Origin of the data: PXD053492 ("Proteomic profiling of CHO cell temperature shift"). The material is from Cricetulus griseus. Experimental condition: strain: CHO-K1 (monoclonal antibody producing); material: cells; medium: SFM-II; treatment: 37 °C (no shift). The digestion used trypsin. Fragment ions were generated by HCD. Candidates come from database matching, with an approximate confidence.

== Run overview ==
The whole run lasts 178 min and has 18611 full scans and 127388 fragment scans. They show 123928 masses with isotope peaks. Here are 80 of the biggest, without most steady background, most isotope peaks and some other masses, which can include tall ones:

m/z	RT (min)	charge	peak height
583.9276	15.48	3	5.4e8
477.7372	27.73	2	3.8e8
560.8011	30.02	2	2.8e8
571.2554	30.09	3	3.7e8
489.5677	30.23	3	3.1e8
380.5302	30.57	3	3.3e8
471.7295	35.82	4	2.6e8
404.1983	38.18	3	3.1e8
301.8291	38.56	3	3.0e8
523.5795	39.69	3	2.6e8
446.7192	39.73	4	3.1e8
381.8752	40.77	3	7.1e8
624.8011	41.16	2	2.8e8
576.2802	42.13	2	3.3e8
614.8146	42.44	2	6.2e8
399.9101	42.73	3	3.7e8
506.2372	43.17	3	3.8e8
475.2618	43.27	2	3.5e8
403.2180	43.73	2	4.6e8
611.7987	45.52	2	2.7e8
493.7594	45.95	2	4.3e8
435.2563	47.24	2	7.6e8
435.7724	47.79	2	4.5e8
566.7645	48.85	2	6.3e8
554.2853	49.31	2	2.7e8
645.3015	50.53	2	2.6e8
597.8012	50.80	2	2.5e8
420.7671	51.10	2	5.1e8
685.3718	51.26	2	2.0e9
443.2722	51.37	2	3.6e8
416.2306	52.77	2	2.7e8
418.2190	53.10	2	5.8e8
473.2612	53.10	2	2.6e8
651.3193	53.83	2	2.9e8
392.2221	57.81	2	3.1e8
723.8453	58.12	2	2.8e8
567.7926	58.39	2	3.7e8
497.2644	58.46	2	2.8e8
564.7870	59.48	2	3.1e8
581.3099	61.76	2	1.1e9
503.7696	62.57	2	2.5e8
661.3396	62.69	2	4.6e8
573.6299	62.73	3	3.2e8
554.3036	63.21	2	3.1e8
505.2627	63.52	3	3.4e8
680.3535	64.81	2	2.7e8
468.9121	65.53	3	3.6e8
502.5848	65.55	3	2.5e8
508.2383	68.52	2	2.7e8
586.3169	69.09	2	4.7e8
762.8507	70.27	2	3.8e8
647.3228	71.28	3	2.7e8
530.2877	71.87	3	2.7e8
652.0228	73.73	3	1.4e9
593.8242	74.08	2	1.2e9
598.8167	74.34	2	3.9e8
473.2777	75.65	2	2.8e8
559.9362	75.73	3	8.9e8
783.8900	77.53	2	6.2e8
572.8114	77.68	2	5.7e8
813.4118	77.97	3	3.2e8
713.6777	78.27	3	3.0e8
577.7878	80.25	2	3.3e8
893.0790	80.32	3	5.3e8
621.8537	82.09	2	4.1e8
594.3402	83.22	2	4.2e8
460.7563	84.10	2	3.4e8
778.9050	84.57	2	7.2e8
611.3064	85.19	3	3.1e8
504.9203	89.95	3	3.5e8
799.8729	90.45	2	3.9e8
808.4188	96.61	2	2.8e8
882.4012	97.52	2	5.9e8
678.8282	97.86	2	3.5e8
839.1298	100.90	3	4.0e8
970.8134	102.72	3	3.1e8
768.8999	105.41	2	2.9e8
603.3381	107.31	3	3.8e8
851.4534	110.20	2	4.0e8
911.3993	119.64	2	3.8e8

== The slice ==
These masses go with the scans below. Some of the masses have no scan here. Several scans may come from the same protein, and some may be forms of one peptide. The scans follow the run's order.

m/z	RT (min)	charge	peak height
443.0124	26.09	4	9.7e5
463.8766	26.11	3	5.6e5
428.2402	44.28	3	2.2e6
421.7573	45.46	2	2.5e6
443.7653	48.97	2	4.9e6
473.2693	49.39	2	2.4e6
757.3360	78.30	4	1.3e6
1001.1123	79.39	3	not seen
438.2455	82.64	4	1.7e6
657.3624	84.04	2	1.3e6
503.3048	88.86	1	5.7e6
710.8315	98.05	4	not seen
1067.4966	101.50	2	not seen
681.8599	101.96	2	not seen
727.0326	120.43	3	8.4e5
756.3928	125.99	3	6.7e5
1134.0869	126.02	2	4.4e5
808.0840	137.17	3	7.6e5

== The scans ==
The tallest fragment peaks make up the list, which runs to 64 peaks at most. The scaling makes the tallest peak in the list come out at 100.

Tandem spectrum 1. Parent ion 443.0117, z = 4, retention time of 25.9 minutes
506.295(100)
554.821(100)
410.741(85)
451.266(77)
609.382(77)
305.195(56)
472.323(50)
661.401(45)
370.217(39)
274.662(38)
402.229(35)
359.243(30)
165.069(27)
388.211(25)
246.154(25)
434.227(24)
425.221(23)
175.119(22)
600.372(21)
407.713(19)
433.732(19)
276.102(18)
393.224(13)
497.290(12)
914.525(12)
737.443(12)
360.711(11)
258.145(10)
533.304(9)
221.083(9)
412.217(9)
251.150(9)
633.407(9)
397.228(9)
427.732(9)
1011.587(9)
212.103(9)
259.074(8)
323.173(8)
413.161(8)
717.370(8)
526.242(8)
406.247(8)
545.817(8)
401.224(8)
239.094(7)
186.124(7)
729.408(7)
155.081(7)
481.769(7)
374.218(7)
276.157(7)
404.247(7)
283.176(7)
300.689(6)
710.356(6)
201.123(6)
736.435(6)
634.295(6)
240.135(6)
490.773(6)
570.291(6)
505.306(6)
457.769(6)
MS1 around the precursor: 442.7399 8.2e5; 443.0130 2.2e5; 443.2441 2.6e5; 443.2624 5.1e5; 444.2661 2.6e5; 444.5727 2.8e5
Peaks accounted for: 276.157 [y2] | 404.247 [y3] | 600.372 [y5] | 300.689 [y5++] | 729.408 [y6] | 914.525 [y8] | 457.769 [y8++] | 1011.587 [y9] | 506.295 [y9++] | 554.821 [y10++] | 370.217 [y10+++] | 451.266 [b5] | 274.662 [b6++] | 661.401 [b7] | 258.145 [y2-H2O] | 497.290 [y9-H2O++] | 545.817 [y10-H2O++] | 305.195 [b3-H2O] | 633.407 [a7] | 155.081 [internal-GP] | 186.124 [internal-GK] | 283.176 [internal-PGK] | 323.173 [internal-PPAG] | 412.217 [internal-PGKE] | 533.304 [internal-PPAGPL]
Peptide matches: {"KPPAGPLPPGKEPVKEK": "99%"}
Source protein: Protein PRRC2A isoform X2 (Prrc2a, A0A9J7F0M1)
Probably co-isolated: M[Oxidation]QHLIAR, charge 2, m/z 442.74; its peaks: 175.119 [y1] | 246.154 [y2] | 276.102 [b2] | 413.161 [b3] | 472.323 [y4] | 526.242 [b4] | 609.382 [y5] | 737.443 [y6]

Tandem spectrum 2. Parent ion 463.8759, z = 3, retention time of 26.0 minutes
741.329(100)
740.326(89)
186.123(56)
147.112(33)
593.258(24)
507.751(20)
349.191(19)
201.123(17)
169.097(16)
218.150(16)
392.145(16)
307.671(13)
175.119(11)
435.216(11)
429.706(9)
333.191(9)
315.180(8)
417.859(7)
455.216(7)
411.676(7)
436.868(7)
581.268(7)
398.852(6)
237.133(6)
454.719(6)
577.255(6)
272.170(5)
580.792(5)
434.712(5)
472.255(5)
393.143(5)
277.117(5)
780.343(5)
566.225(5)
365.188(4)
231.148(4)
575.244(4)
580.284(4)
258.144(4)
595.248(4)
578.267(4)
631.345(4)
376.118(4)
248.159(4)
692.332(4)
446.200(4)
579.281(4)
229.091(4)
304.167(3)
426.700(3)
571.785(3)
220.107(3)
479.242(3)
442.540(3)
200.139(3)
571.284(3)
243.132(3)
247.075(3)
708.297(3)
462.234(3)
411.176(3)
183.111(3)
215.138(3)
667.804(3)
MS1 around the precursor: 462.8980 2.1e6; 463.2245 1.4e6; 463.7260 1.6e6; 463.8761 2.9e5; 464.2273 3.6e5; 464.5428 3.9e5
Peaks accounted for: 175.119 [y1] | 272.170 [y2] | 307.671 [y5++] | 365.188 [y6++] | 429.706 [y7++] | 479.242 [y8++] | 507.751 [y9++] | 581.268 [y10++] | 229.091 [b3] | 442.540 [p-CH4SO+++]
Peptide matches: {"GGNM[Oxidation]GVEDGERPR": "90%"}
Source protein: Protein PRRC2A isoform X2 (Prrc2a, A0A9J7F0M1)
Probably co-isolated: GKFEDMAK, charge 2, m/z 463.23; its peaks: 147.112 [y1] | 186.123 [b2] | 218.150 [y2] | 333.191 [b3] | 349.191 [y3] | 462.234 [b4] | 593.258 [y5] | 708.297 [b6] | 740.326 [y6]

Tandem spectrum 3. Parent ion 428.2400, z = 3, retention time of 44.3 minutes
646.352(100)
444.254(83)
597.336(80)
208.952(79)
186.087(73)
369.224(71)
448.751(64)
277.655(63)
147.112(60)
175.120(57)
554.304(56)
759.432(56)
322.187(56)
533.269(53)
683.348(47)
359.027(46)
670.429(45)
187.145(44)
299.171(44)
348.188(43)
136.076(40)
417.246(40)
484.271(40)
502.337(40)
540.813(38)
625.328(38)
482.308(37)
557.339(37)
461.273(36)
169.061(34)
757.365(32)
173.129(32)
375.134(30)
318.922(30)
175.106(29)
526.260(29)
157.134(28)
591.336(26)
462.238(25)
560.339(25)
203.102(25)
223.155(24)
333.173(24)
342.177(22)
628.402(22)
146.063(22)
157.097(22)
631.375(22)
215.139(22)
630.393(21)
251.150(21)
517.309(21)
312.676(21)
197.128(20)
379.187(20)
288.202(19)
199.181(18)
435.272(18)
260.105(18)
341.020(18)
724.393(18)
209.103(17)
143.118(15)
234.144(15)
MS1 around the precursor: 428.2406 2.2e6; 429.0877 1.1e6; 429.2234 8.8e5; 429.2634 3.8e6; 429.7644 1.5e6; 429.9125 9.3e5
Peaks accounted for: 147.112 [y1] | 234.144 [y2] | 348.188 [y3] | 533.269 [y5] | 646.352 [y6] | 759.432 [y7] | 448.751 [y8++] | 484.271 [y9++] | 540.813 [y10++] | 591.336 [y11++] | 203.102 [b2] | 175.106 [a2] | 299.171 [internal-IAN] | 322.187 [internal-LAH] | 435.272 [internal-LAHI]
Peptide matches: {"TTLAHIIANNSK": "99%"}
Source protein: ATPase WRNIP1 (Wrnip1, A0A3L7HV89)

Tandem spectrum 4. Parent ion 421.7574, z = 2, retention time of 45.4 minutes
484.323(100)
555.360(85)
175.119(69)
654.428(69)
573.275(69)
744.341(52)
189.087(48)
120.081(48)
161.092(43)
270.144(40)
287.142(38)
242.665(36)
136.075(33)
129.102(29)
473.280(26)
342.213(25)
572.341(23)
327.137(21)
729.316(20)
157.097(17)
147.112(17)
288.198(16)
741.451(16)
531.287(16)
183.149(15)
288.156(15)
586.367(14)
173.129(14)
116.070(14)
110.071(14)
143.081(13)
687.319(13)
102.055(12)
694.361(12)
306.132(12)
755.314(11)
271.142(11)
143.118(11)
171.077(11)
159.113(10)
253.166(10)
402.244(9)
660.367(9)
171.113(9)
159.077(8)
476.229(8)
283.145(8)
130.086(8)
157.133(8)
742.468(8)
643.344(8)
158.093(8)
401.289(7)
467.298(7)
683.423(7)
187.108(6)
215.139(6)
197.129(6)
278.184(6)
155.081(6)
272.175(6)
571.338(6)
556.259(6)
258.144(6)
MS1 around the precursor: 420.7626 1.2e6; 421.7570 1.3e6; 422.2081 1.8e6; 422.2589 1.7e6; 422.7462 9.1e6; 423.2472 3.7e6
Peaks accounted for: 175.119 [y1] | 272.175 [y2] | 741.451 [y6] | 215.139 [b2] | 571.338 [b5] | 158.093 [y1-NH3] | 197.129 [b2-H2O]
Peptide matches: {"TLLKDPR": "90%"}
Source protein: Rhomboid-related protein 2 (Rhbdl2, A0A9J7FA31)

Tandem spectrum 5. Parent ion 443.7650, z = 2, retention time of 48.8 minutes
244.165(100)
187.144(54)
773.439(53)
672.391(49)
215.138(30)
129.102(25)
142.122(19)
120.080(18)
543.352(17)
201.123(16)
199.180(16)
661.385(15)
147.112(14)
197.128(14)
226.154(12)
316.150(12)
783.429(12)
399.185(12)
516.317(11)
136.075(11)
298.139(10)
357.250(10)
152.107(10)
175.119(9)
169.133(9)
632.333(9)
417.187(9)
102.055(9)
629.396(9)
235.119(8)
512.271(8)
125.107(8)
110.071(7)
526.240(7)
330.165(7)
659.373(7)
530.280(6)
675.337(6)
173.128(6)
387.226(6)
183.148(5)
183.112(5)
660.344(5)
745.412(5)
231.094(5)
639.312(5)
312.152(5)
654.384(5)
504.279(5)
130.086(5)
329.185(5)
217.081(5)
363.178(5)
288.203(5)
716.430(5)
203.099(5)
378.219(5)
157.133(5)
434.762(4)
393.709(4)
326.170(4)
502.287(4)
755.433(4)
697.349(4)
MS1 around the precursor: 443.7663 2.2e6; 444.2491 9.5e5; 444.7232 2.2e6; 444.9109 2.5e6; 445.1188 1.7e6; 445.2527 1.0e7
Peaks accounted for: 147.112 [y1] | 244.165 [y2] | 357.250 [y3] | 543.352 [y5] | 672.391 [y6] | 773.439 [y7] | 387.226 [y7++] | 215.138 [b2] | 530.280 [b5] | 129.102 [y1-H2O] | 130.086 [y1-NH3] | 226.154 [y2-H2O] | 654.384 [y6-H2O] | 755.433 [y7-H2O] | 378.219 [y7-H2O++] | 197.128 [b2-H2O] | 326.170 [b3-H2O] | 512.271 [b5-H2O] | 187.144 [a2] | 502.287 [a5] | 434.762 [p-H2O++] | 217.081 [internal-ES] | 298.139 [internal-ESV-H2O] | 316.150 [internal-ESV] | 102.055 [imm. E]
Peptide matches: {"LTESVIPK": "99%"}
Source protein: Lysosomal acid phosphatase (Acp2, G3GYK2)

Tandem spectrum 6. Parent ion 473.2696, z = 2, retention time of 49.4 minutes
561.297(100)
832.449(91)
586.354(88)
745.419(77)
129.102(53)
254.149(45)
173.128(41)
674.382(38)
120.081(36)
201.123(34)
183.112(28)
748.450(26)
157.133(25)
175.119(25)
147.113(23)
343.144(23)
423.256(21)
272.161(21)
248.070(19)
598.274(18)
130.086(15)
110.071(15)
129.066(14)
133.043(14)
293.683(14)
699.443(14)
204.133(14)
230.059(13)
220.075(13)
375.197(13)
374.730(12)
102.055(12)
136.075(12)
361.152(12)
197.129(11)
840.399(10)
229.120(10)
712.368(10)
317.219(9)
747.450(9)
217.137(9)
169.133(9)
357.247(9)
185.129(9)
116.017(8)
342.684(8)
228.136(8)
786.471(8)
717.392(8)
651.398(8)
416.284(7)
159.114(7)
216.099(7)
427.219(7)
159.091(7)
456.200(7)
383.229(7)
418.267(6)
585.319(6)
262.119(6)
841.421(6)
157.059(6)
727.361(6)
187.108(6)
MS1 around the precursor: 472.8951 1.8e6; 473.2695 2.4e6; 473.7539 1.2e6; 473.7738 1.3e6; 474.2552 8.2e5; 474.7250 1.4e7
Peaks accounted for: 175.119 [y1] | 375.197 [y3] | 561.297 [y5] | 674.382 [y6] | 745.419 [y7] | 832.449 [y8] | 201.123 [b2] | 272.161 [b3] | 229.120 [y4-NH3++] | 183.112 [b2-H2O] | 254.149 [b3-H2O] | 173.128 [a2] | 157.133 [internal-AI-CO] | 159.114 [internal-SV-CO] | 185.129 [internal-AI] | 187.108 [internal-SV] | 102.055 [imm. E]
Peptide matches: {"ISAISVAER": "99%"}
Source protein: ATP-dependent DNA/RNA helicase DHX36 (Dhx36, A0A8C2M474)
Probably co-isolated: C[Carbamidomethyl]SLPATLGK, charge 2, m/z 473.75; its peaks: 147.113 [y1] | 204.133 [y2] | 248.070 [b2] | 317.219 [y3] | 361.152 [b3] | 418.267 [y4] | 586.354 [y6] | 699.443 [y7] | 786.471 [y8]

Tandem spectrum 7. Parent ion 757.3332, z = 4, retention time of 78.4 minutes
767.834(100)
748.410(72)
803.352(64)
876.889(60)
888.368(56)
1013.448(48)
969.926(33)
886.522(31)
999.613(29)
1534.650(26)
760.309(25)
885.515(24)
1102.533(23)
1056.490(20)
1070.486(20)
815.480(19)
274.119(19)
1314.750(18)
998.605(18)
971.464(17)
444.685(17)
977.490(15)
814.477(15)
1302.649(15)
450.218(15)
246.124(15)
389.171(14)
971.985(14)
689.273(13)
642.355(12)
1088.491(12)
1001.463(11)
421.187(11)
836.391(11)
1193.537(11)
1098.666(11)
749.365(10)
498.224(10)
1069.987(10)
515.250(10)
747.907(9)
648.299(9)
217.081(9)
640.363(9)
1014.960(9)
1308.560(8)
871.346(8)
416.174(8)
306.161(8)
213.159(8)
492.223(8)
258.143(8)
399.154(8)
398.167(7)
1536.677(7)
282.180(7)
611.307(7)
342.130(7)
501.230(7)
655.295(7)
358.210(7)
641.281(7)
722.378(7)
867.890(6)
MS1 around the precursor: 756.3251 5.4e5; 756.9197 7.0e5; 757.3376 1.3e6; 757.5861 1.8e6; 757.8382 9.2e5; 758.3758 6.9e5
Peaks accounted for: 450.218 [y4] | 836.391 [y8] | 1056.490 [y10] | 1193.537 [y11] | 1308.560 [y12] | 1534.650 [y14] | 767.834 [y14++] | 803.352 [y15++] | 876.889 [y16++] | 969.926 [y17++] | 1013.448 [y18++] | 1069.987 [y19++] | 689.273 [b6] | 760.309 [b7] | 888.368 [b8] | 444.685 [b8++] | 1001.463 [b9] | 501.230 [b9++] | 1088.491 [b10] | 258.143 [y2-H2O] | 867.890 [y16-H2O++] | 871.346 [b8-NH3] | 492.223 [b9-H2O++] | 1070.486 [b10-H2O] | 217.081 [internal-SE] | 246.124 [internal-SW-CO] | 274.119 [internal-SW] | 342.130 [internal-PED] | 416.174 [internal-SEAQ] | 421.187 [internal-SWF]
Peptide matches: {"NDKDSEAQISWFAPEDHGYGTEVSSEK": "99%"}
Source protein: ATP-dependent DNA/RNA helicase DHX36 (Dhx36, A0A8C2M474)

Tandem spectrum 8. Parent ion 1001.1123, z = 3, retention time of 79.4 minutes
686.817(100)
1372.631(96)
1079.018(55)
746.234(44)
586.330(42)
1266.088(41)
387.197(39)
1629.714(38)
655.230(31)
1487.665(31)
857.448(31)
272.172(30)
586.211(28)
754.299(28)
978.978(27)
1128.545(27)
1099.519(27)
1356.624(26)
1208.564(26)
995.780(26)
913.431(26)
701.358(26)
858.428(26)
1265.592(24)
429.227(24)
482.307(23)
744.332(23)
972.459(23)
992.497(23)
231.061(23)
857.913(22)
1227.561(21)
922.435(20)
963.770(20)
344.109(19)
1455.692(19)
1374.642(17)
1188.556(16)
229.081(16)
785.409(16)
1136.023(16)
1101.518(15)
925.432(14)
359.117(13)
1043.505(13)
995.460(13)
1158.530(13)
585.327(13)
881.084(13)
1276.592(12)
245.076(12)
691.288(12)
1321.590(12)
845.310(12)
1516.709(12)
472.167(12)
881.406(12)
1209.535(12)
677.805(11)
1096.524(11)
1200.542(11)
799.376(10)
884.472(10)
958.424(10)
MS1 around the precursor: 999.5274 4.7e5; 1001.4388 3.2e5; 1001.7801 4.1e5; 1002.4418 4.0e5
Peaks accounted for: 387.197 [y3] | 586.330 [y5] | 701.358 [y6] | 857.448 [y8] | 429.227 [y8++] | 1101.518 [y10] | 1188.556 [y11] | 1372.631 [y13] | 686.817 [y13++] | 1487.665 [y14] | 744.332 [y14++] | 857.913 [y16++] | 922.435 [y17++] | 978.978 [y18++] | 1043.505 [y19++] | 1079.018 [y20++] | 1128.545 [y21++] | 1208.564 [y22++] | 1265.592 [y23++] | 229.081 [b2] | 344.109 [b3] | 472.167 [b4] | 586.211 [b5] | 746.234 [b6] | 845.310 [b7] | 1629.714 [b14] | 913.431 [y17-H2O++] | 231.061 [internal-DD] | 245.076 [internal-ED] | 359.117 [internal-DDQ] | 1266.088 [y23++ 13C]
Peptide matches: {"[Acetyl]-ADDQNC[Carbamidomethyl]VAELEKVDPSSEDGVDAKPDR": "99%"}
Source protein: Caspase-7 isoform X1 (Casp7, A0A9J7K6G3)
Probably co-isolated: AADC[Carbamidomethyl]EVEQWNSDDPIPR, charge 2, m/z 1001.43; its peaks: 272.172 [y2] | 482.307 [y4] | 1099.519 [y9] | 1356.624 [y11] | 1455.692 [y12]

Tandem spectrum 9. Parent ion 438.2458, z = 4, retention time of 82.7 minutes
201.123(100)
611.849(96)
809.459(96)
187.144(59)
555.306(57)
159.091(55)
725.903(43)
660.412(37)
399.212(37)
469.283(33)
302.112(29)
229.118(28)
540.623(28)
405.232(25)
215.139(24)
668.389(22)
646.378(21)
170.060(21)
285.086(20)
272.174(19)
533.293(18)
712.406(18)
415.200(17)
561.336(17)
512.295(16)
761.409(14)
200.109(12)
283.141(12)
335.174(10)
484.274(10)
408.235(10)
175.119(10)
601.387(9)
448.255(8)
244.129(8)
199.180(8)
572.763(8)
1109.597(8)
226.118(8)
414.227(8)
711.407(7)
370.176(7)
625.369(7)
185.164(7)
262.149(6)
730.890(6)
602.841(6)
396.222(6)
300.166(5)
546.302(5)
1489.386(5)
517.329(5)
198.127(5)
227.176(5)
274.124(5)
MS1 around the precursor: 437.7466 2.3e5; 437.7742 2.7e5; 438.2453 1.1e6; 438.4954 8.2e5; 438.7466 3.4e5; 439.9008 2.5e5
Peaks accounted for: 175.119 [y1] | 262.149 [y2] | 399.212 [y3] | 200.109 [y3++] | 512.295 [y4] | 625.369 [y5] | 712.406 [y6] | 809.459 [y7] | 405.232 [y7++] | 469.283 [y8++] | 1109.597 [y10] | 555.306 [y10++] | 611.849 [y11++] | 408.235 [y11+++] | 668.389 [y12++] | 725.903 [y13++] | 484.274 [y13+++] | 546.302 [y14+++] | 300.166 [b2] | 415.200 [b3] | 396.222 [y7-H2O++] | 602.841 [y11-H2O++] | 272.174 [a2] | 199.180 [internal-IL-CO] | 201.123 [internal-SL] | 227.176 [internal-IL] | 229.118 [internal-DI] | 244.129 [internal-DK] | 302.112 [internal-WD] | 159.091 [imm. W]
Peptide matches: {"IWDILGDKPSLIHSR": "99%"}
Source protein: Periodic tryptophan protein 1 homolog (Pwp1, A0A061IJD6)

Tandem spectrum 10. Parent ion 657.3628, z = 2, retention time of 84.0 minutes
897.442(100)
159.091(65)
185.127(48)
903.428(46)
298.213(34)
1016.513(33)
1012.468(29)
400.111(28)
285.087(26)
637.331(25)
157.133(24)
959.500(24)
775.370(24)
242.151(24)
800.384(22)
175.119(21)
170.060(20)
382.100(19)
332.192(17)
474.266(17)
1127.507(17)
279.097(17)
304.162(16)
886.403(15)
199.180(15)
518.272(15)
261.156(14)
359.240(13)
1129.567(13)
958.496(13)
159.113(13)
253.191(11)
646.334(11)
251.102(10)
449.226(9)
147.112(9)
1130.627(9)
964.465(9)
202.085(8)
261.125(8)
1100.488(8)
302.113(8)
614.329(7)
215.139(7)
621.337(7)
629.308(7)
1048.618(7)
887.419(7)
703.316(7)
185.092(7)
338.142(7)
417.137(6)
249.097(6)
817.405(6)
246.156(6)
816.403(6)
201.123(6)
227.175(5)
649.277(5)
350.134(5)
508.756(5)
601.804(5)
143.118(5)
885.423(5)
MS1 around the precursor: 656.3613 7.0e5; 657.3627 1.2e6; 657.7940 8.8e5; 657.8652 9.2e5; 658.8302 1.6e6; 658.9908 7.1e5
Peaks accounted for: 147.112 [y1] | 261.156 [y3] | 332.192 [y4] | 518.272 [y5] | 646.334 [y6] | 775.370 [y7] | 903.428 [y8] | 1016.513 [y9] | 508.756 [y9++] | 185.127 [b2] | 298.213 [b3] | 629.308 [y6-NH3] | 885.423 [y8-H2O] | 886.403 [y8-NH3] | 157.133 [a2] | 159.091 [imm. W]
Peptide matches: {"LALLQEQWAGGK": "99%"}
Source protein: Steroid receptor RNA activator 1 (Sra1, G3I585)

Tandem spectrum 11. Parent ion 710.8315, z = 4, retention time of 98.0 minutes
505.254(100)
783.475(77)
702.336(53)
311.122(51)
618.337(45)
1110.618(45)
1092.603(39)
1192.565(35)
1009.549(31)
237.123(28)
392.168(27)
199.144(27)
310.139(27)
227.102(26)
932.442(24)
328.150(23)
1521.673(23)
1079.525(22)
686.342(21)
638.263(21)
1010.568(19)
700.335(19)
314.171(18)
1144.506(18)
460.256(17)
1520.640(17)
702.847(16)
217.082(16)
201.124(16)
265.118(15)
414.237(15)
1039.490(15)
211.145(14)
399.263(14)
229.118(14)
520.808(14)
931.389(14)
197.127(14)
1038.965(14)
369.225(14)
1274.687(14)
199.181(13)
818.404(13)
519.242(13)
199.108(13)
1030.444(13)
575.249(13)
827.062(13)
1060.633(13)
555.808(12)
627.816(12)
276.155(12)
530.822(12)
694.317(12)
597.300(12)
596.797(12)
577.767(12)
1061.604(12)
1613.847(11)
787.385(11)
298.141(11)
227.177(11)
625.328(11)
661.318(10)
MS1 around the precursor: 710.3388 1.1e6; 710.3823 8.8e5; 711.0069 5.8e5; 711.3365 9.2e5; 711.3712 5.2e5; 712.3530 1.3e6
Peaks accounted for: 392.168 [y3] | 505.254 [y4] | 618.337 [y5] | 1192.565 [y10] | 596.797 [y10++] | 217.082 [b2] | 1520.640 [b12] | 597.300 [y10++ 13C]
Peptide matches: {"DTEQYEHEDFLIKPTDNFIIC[Carbamidomethyl]GR": "90%"}
Source protein: Periodic tryptophan protein 1 homolog (Pwp1, A0A061IJD6)

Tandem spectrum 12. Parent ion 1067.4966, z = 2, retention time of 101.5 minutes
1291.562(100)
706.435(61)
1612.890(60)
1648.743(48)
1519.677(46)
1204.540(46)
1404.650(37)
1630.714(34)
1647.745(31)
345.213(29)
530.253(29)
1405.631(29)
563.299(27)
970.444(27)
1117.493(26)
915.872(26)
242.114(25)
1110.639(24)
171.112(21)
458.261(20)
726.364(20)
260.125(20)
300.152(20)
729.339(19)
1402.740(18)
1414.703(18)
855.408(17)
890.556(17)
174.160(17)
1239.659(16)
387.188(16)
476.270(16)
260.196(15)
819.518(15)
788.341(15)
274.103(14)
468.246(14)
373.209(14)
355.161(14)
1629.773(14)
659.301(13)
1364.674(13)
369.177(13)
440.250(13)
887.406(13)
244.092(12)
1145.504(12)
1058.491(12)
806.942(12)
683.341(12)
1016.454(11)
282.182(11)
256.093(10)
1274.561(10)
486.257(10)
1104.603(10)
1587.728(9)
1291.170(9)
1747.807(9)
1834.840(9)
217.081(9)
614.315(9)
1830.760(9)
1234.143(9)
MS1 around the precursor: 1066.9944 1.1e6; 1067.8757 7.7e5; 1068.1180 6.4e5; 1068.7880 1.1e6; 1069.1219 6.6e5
Peaks accounted for: 260.196 [y2] | 476.270 [y4] | 563.299 [y5] | 726.364 [y6] | 855.408 [y7] | 970.444 [y8] | 1117.493 [y9] | 1204.540 [y10] | 1291.562 [y11] | 1404.650 [y12] | 1519.677 [y13] | 1647.745 [y14] | 171.112 [b2] | 300.152 [b3] | 387.188 [b4] | 486.257 [b5] | 614.315 [b6] | 729.339 [b7] | 458.261 [y4-H2O] | 1630.714 [y14-NH3] | 369.177 [b4-H2O] | 468.246 [b5-H2O] | 1058.491 [p-NH3++] | 217.081 [internal-ES] | 244.092 [internal-QD] | 256.093 [internal-GES-H2O] | 274.103 [internal-GES] | 1648.743 [y14 13C]
Peptide matches: {"LGESVQDLSSFDEYSSELK with an M+1 precursor": "90%"}
Source protein: V-type proton ATPase subunit H (Atp6v1h, A0A8C2QKF5)
Probably co-isolated: TTGIVM[Oxidation]DSGDGVTHTVPIYEGYALPHAILR, charge 3, m/z 1067.20; its peaks: 260.125 [b3] | 373.209 [b4] | 706.435 [y6] | 819.518 [y7] | 890.556 [y8] | 1110.639 [y10] | 1402.740 [y12] | 1587.728 [b16] | 1612.890 [y14]

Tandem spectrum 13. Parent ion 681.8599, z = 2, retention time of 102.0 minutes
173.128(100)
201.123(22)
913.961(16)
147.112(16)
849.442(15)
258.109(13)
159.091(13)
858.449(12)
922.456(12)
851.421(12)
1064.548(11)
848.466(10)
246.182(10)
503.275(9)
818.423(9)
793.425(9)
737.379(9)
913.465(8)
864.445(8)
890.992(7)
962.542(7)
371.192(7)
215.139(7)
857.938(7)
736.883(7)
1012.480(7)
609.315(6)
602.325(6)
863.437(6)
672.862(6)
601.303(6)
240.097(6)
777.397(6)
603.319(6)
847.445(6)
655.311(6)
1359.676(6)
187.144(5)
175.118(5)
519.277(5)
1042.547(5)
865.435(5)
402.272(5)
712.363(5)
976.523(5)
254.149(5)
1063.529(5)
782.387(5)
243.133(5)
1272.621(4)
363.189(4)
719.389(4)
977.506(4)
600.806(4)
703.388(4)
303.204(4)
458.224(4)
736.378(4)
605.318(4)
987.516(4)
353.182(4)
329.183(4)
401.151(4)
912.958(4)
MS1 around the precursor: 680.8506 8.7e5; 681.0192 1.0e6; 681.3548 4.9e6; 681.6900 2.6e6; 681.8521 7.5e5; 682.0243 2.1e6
Peaks accounted for: 147.112 [y1] | 246.182 [y2] | 303.204 [y3] | 402.272 [y4] | 719.389 [y6] | 847.445 [y7] | 201.123 [b2] | 173.128 [a2] | 672.862 [p-H2O++] | 159.091 [imm. W]
Peptide matches: {"VTEVSQWMVGVK": "98%"}
Source protein: Steroid receptor RNA activator 1 (Sra1, G3I585)

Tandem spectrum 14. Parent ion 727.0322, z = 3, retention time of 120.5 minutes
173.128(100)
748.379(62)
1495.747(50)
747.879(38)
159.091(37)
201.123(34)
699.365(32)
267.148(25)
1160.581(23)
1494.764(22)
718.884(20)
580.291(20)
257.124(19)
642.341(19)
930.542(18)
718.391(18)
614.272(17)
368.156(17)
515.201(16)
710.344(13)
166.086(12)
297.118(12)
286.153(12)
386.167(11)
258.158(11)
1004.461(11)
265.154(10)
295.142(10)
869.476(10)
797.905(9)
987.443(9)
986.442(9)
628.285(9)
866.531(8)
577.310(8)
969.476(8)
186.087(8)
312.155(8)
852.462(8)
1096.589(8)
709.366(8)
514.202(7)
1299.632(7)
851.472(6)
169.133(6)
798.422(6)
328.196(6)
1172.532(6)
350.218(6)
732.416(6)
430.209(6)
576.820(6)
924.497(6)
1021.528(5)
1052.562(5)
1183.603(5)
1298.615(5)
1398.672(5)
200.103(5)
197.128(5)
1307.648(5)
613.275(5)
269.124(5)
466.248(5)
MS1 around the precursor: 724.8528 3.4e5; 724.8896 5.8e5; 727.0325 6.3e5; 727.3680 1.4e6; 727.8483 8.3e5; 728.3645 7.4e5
Peaks accounted for: 1183.603 [y9] | 1298.615 [y10] | 699.365 [y11++] | 1494.764 [y12] | 747.879 [y12++] | 201.123 [b2] | 312.155 [b3-H2O] | 173.128 [a2] | 186.087 [internal-GGA] | 200.103 [internal-GAA] | 257.124 [internal-GGAA] | 748.379 [y12++ 13C]
Peptide matches: {"SLEGGAAVPVDYHLLMMFTK": "90%"}
Source protein: Xyloside xylosyltransferase 1 (Xxylt1, A0A8C2LDB0)

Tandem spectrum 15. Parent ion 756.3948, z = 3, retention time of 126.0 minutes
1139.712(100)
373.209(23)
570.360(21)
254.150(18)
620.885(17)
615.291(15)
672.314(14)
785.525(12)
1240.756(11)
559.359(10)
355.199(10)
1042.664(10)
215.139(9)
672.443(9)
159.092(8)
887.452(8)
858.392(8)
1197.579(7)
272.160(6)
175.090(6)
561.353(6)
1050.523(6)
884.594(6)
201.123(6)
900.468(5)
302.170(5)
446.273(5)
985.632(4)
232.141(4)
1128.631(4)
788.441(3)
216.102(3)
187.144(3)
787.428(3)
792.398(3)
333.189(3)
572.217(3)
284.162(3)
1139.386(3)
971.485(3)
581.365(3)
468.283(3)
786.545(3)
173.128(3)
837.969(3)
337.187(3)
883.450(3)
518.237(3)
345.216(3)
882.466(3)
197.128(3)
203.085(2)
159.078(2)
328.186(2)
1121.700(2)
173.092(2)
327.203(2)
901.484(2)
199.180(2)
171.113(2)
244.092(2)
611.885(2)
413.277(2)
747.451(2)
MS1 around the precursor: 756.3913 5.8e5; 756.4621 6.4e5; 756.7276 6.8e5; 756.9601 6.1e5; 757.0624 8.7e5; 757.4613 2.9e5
Peaks accounted for: 518.237 [y5] | 615.291 [y6] | 672.314 [y7] | 858.392 [y8] | 971.485 [y9] | 201.123 [b2] | 900.468 [b8] | 173.128 [a2] | 159.092 [imm. W]
Peptide matches: {"SLLETNEIPSVILWGPPGC[Carbamidomethyl]GK": "90%"}
Source protein: ATPase WRNIP1 (Wrnip1, A0A3L7HV89)

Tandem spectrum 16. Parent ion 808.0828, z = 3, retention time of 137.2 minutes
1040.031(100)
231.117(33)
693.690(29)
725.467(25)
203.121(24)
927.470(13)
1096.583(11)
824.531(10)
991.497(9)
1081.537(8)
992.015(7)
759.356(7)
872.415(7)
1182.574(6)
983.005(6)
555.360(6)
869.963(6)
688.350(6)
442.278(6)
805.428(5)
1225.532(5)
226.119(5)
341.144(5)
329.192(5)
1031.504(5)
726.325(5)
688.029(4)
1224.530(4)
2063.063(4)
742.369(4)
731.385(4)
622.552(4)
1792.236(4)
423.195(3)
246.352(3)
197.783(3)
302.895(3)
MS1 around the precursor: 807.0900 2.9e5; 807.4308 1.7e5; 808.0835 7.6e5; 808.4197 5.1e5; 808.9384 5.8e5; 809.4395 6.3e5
Peaks accounted for: 329.192 [y3] | 442.278 [y4] | 555.360 [y5] | 725.467 [y7] | 824.531 [y8] | 805.428 [y14++] | 869.963 [y15++] | 927.470 [y16++] | 991.497 [y17++] | 1040.031 [y18++] | 693.690 [y18+++] | 1096.583 [y19++] | 731.385 [y19+++] | 231.117 [b2] | 1224.530 [b10] | 983.005 [y17-NH3++] | 1031.504 [y18-NH3++] | 203.121 [a2] | 226.119 [internal-PQ] | 341.144 [internal-PQD] | 1225.532 [b10 13C]
Peptide matches: {"VMIPQDEYPEINFVGLLIGPR with a sodium ion in place of a proton (+21.982 Da) (unlocalised)": "90%"}
Source protein: Splicing factor 1 (Sf1, A0A8C2LG00)

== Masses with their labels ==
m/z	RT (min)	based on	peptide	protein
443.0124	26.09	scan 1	KPPAGPLPPGKEPVKEK	Prrc2a
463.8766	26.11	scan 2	GGNM[Oxidation]GVEDGERPR	Prrc2a
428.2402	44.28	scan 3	TTLAHIIANNSK	Wrnip1
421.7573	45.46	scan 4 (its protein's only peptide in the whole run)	TLLKDPR	Rhbdl2 (rests on one peptide)
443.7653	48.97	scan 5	LTESVIPK	Acp2
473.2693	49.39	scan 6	ISAISVAER	Dhx36
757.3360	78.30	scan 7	NDKDSEAQISWFAPEDHGYGTEVSSEK	Dhx36
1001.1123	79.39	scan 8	[Acetyl]-ADDQNC[Carbamidomethyl]VAELEKVDPSSEDGVDAKPDR	Casp7
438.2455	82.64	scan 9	IWDILGDKPSLIHSR	Pwp1
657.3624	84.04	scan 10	LALLQEQWAGGK	Sra1
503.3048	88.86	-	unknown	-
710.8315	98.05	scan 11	DTEQYEHEDFLIKPTDNFIIC[Carbamidomethyl]GR	Pwp1
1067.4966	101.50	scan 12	LGESVQDLSSFDEYSSELK with an M+1 precursor	Atp6v1h
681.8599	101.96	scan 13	VTEVSQWMVGVK	Sra1
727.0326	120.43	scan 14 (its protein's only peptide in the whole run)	SLEGGAAVPVDYHLLMMFTK	Xxylt1 (rests on one peptide)
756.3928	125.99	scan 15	SLLETNEIPSVILWGPPGC[Carbamidomethyl]GK	Wrnip1
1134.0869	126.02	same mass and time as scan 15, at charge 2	SLLETNEIPSVILWGPPGC[Carbamidomethyl]GK	Wrnip1
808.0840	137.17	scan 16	VMIPQDEYPEINFVGLLIGPR, carrying a sodium ion in place of a proton (+21.982 Da) at an undetermined site	Sf1

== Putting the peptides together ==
- Scans 1 and 2: 2 peptides of Protein PRRC2A isoform X2 (Prrc2a, A0A9J7F0M1). These scans cover residues 1201-1217 and 1229-1241 of its 2174 residues.
- Scans 3 and 15: 2 peptides of ATPase WRNIP1 (Wrnip1, A0A3L7HV89). These scans cover residues 249-281 of its 660 residues.
- Scans 6 and 7: 2 peptides of ATP-dependent DNA/RNA helicase DHX36 (Dhx36, A0A8C2M474). These scans cover residues 102-128 and 263-271 of its 1004 residues.
- Scans 9 and 11: 2 peptides of Periodic tryptophan protein 1 homolog (Pwp1, A0A061IJD6). These scans cover residues 133-155 and 411-425 of its 500 residues.
- Scans 10 and 13: 2 peptides of Steroid receptor RNA activator 1 (Sra1, G3I585). These scans cover residues 141-152 and 188-199 of its 244 residues.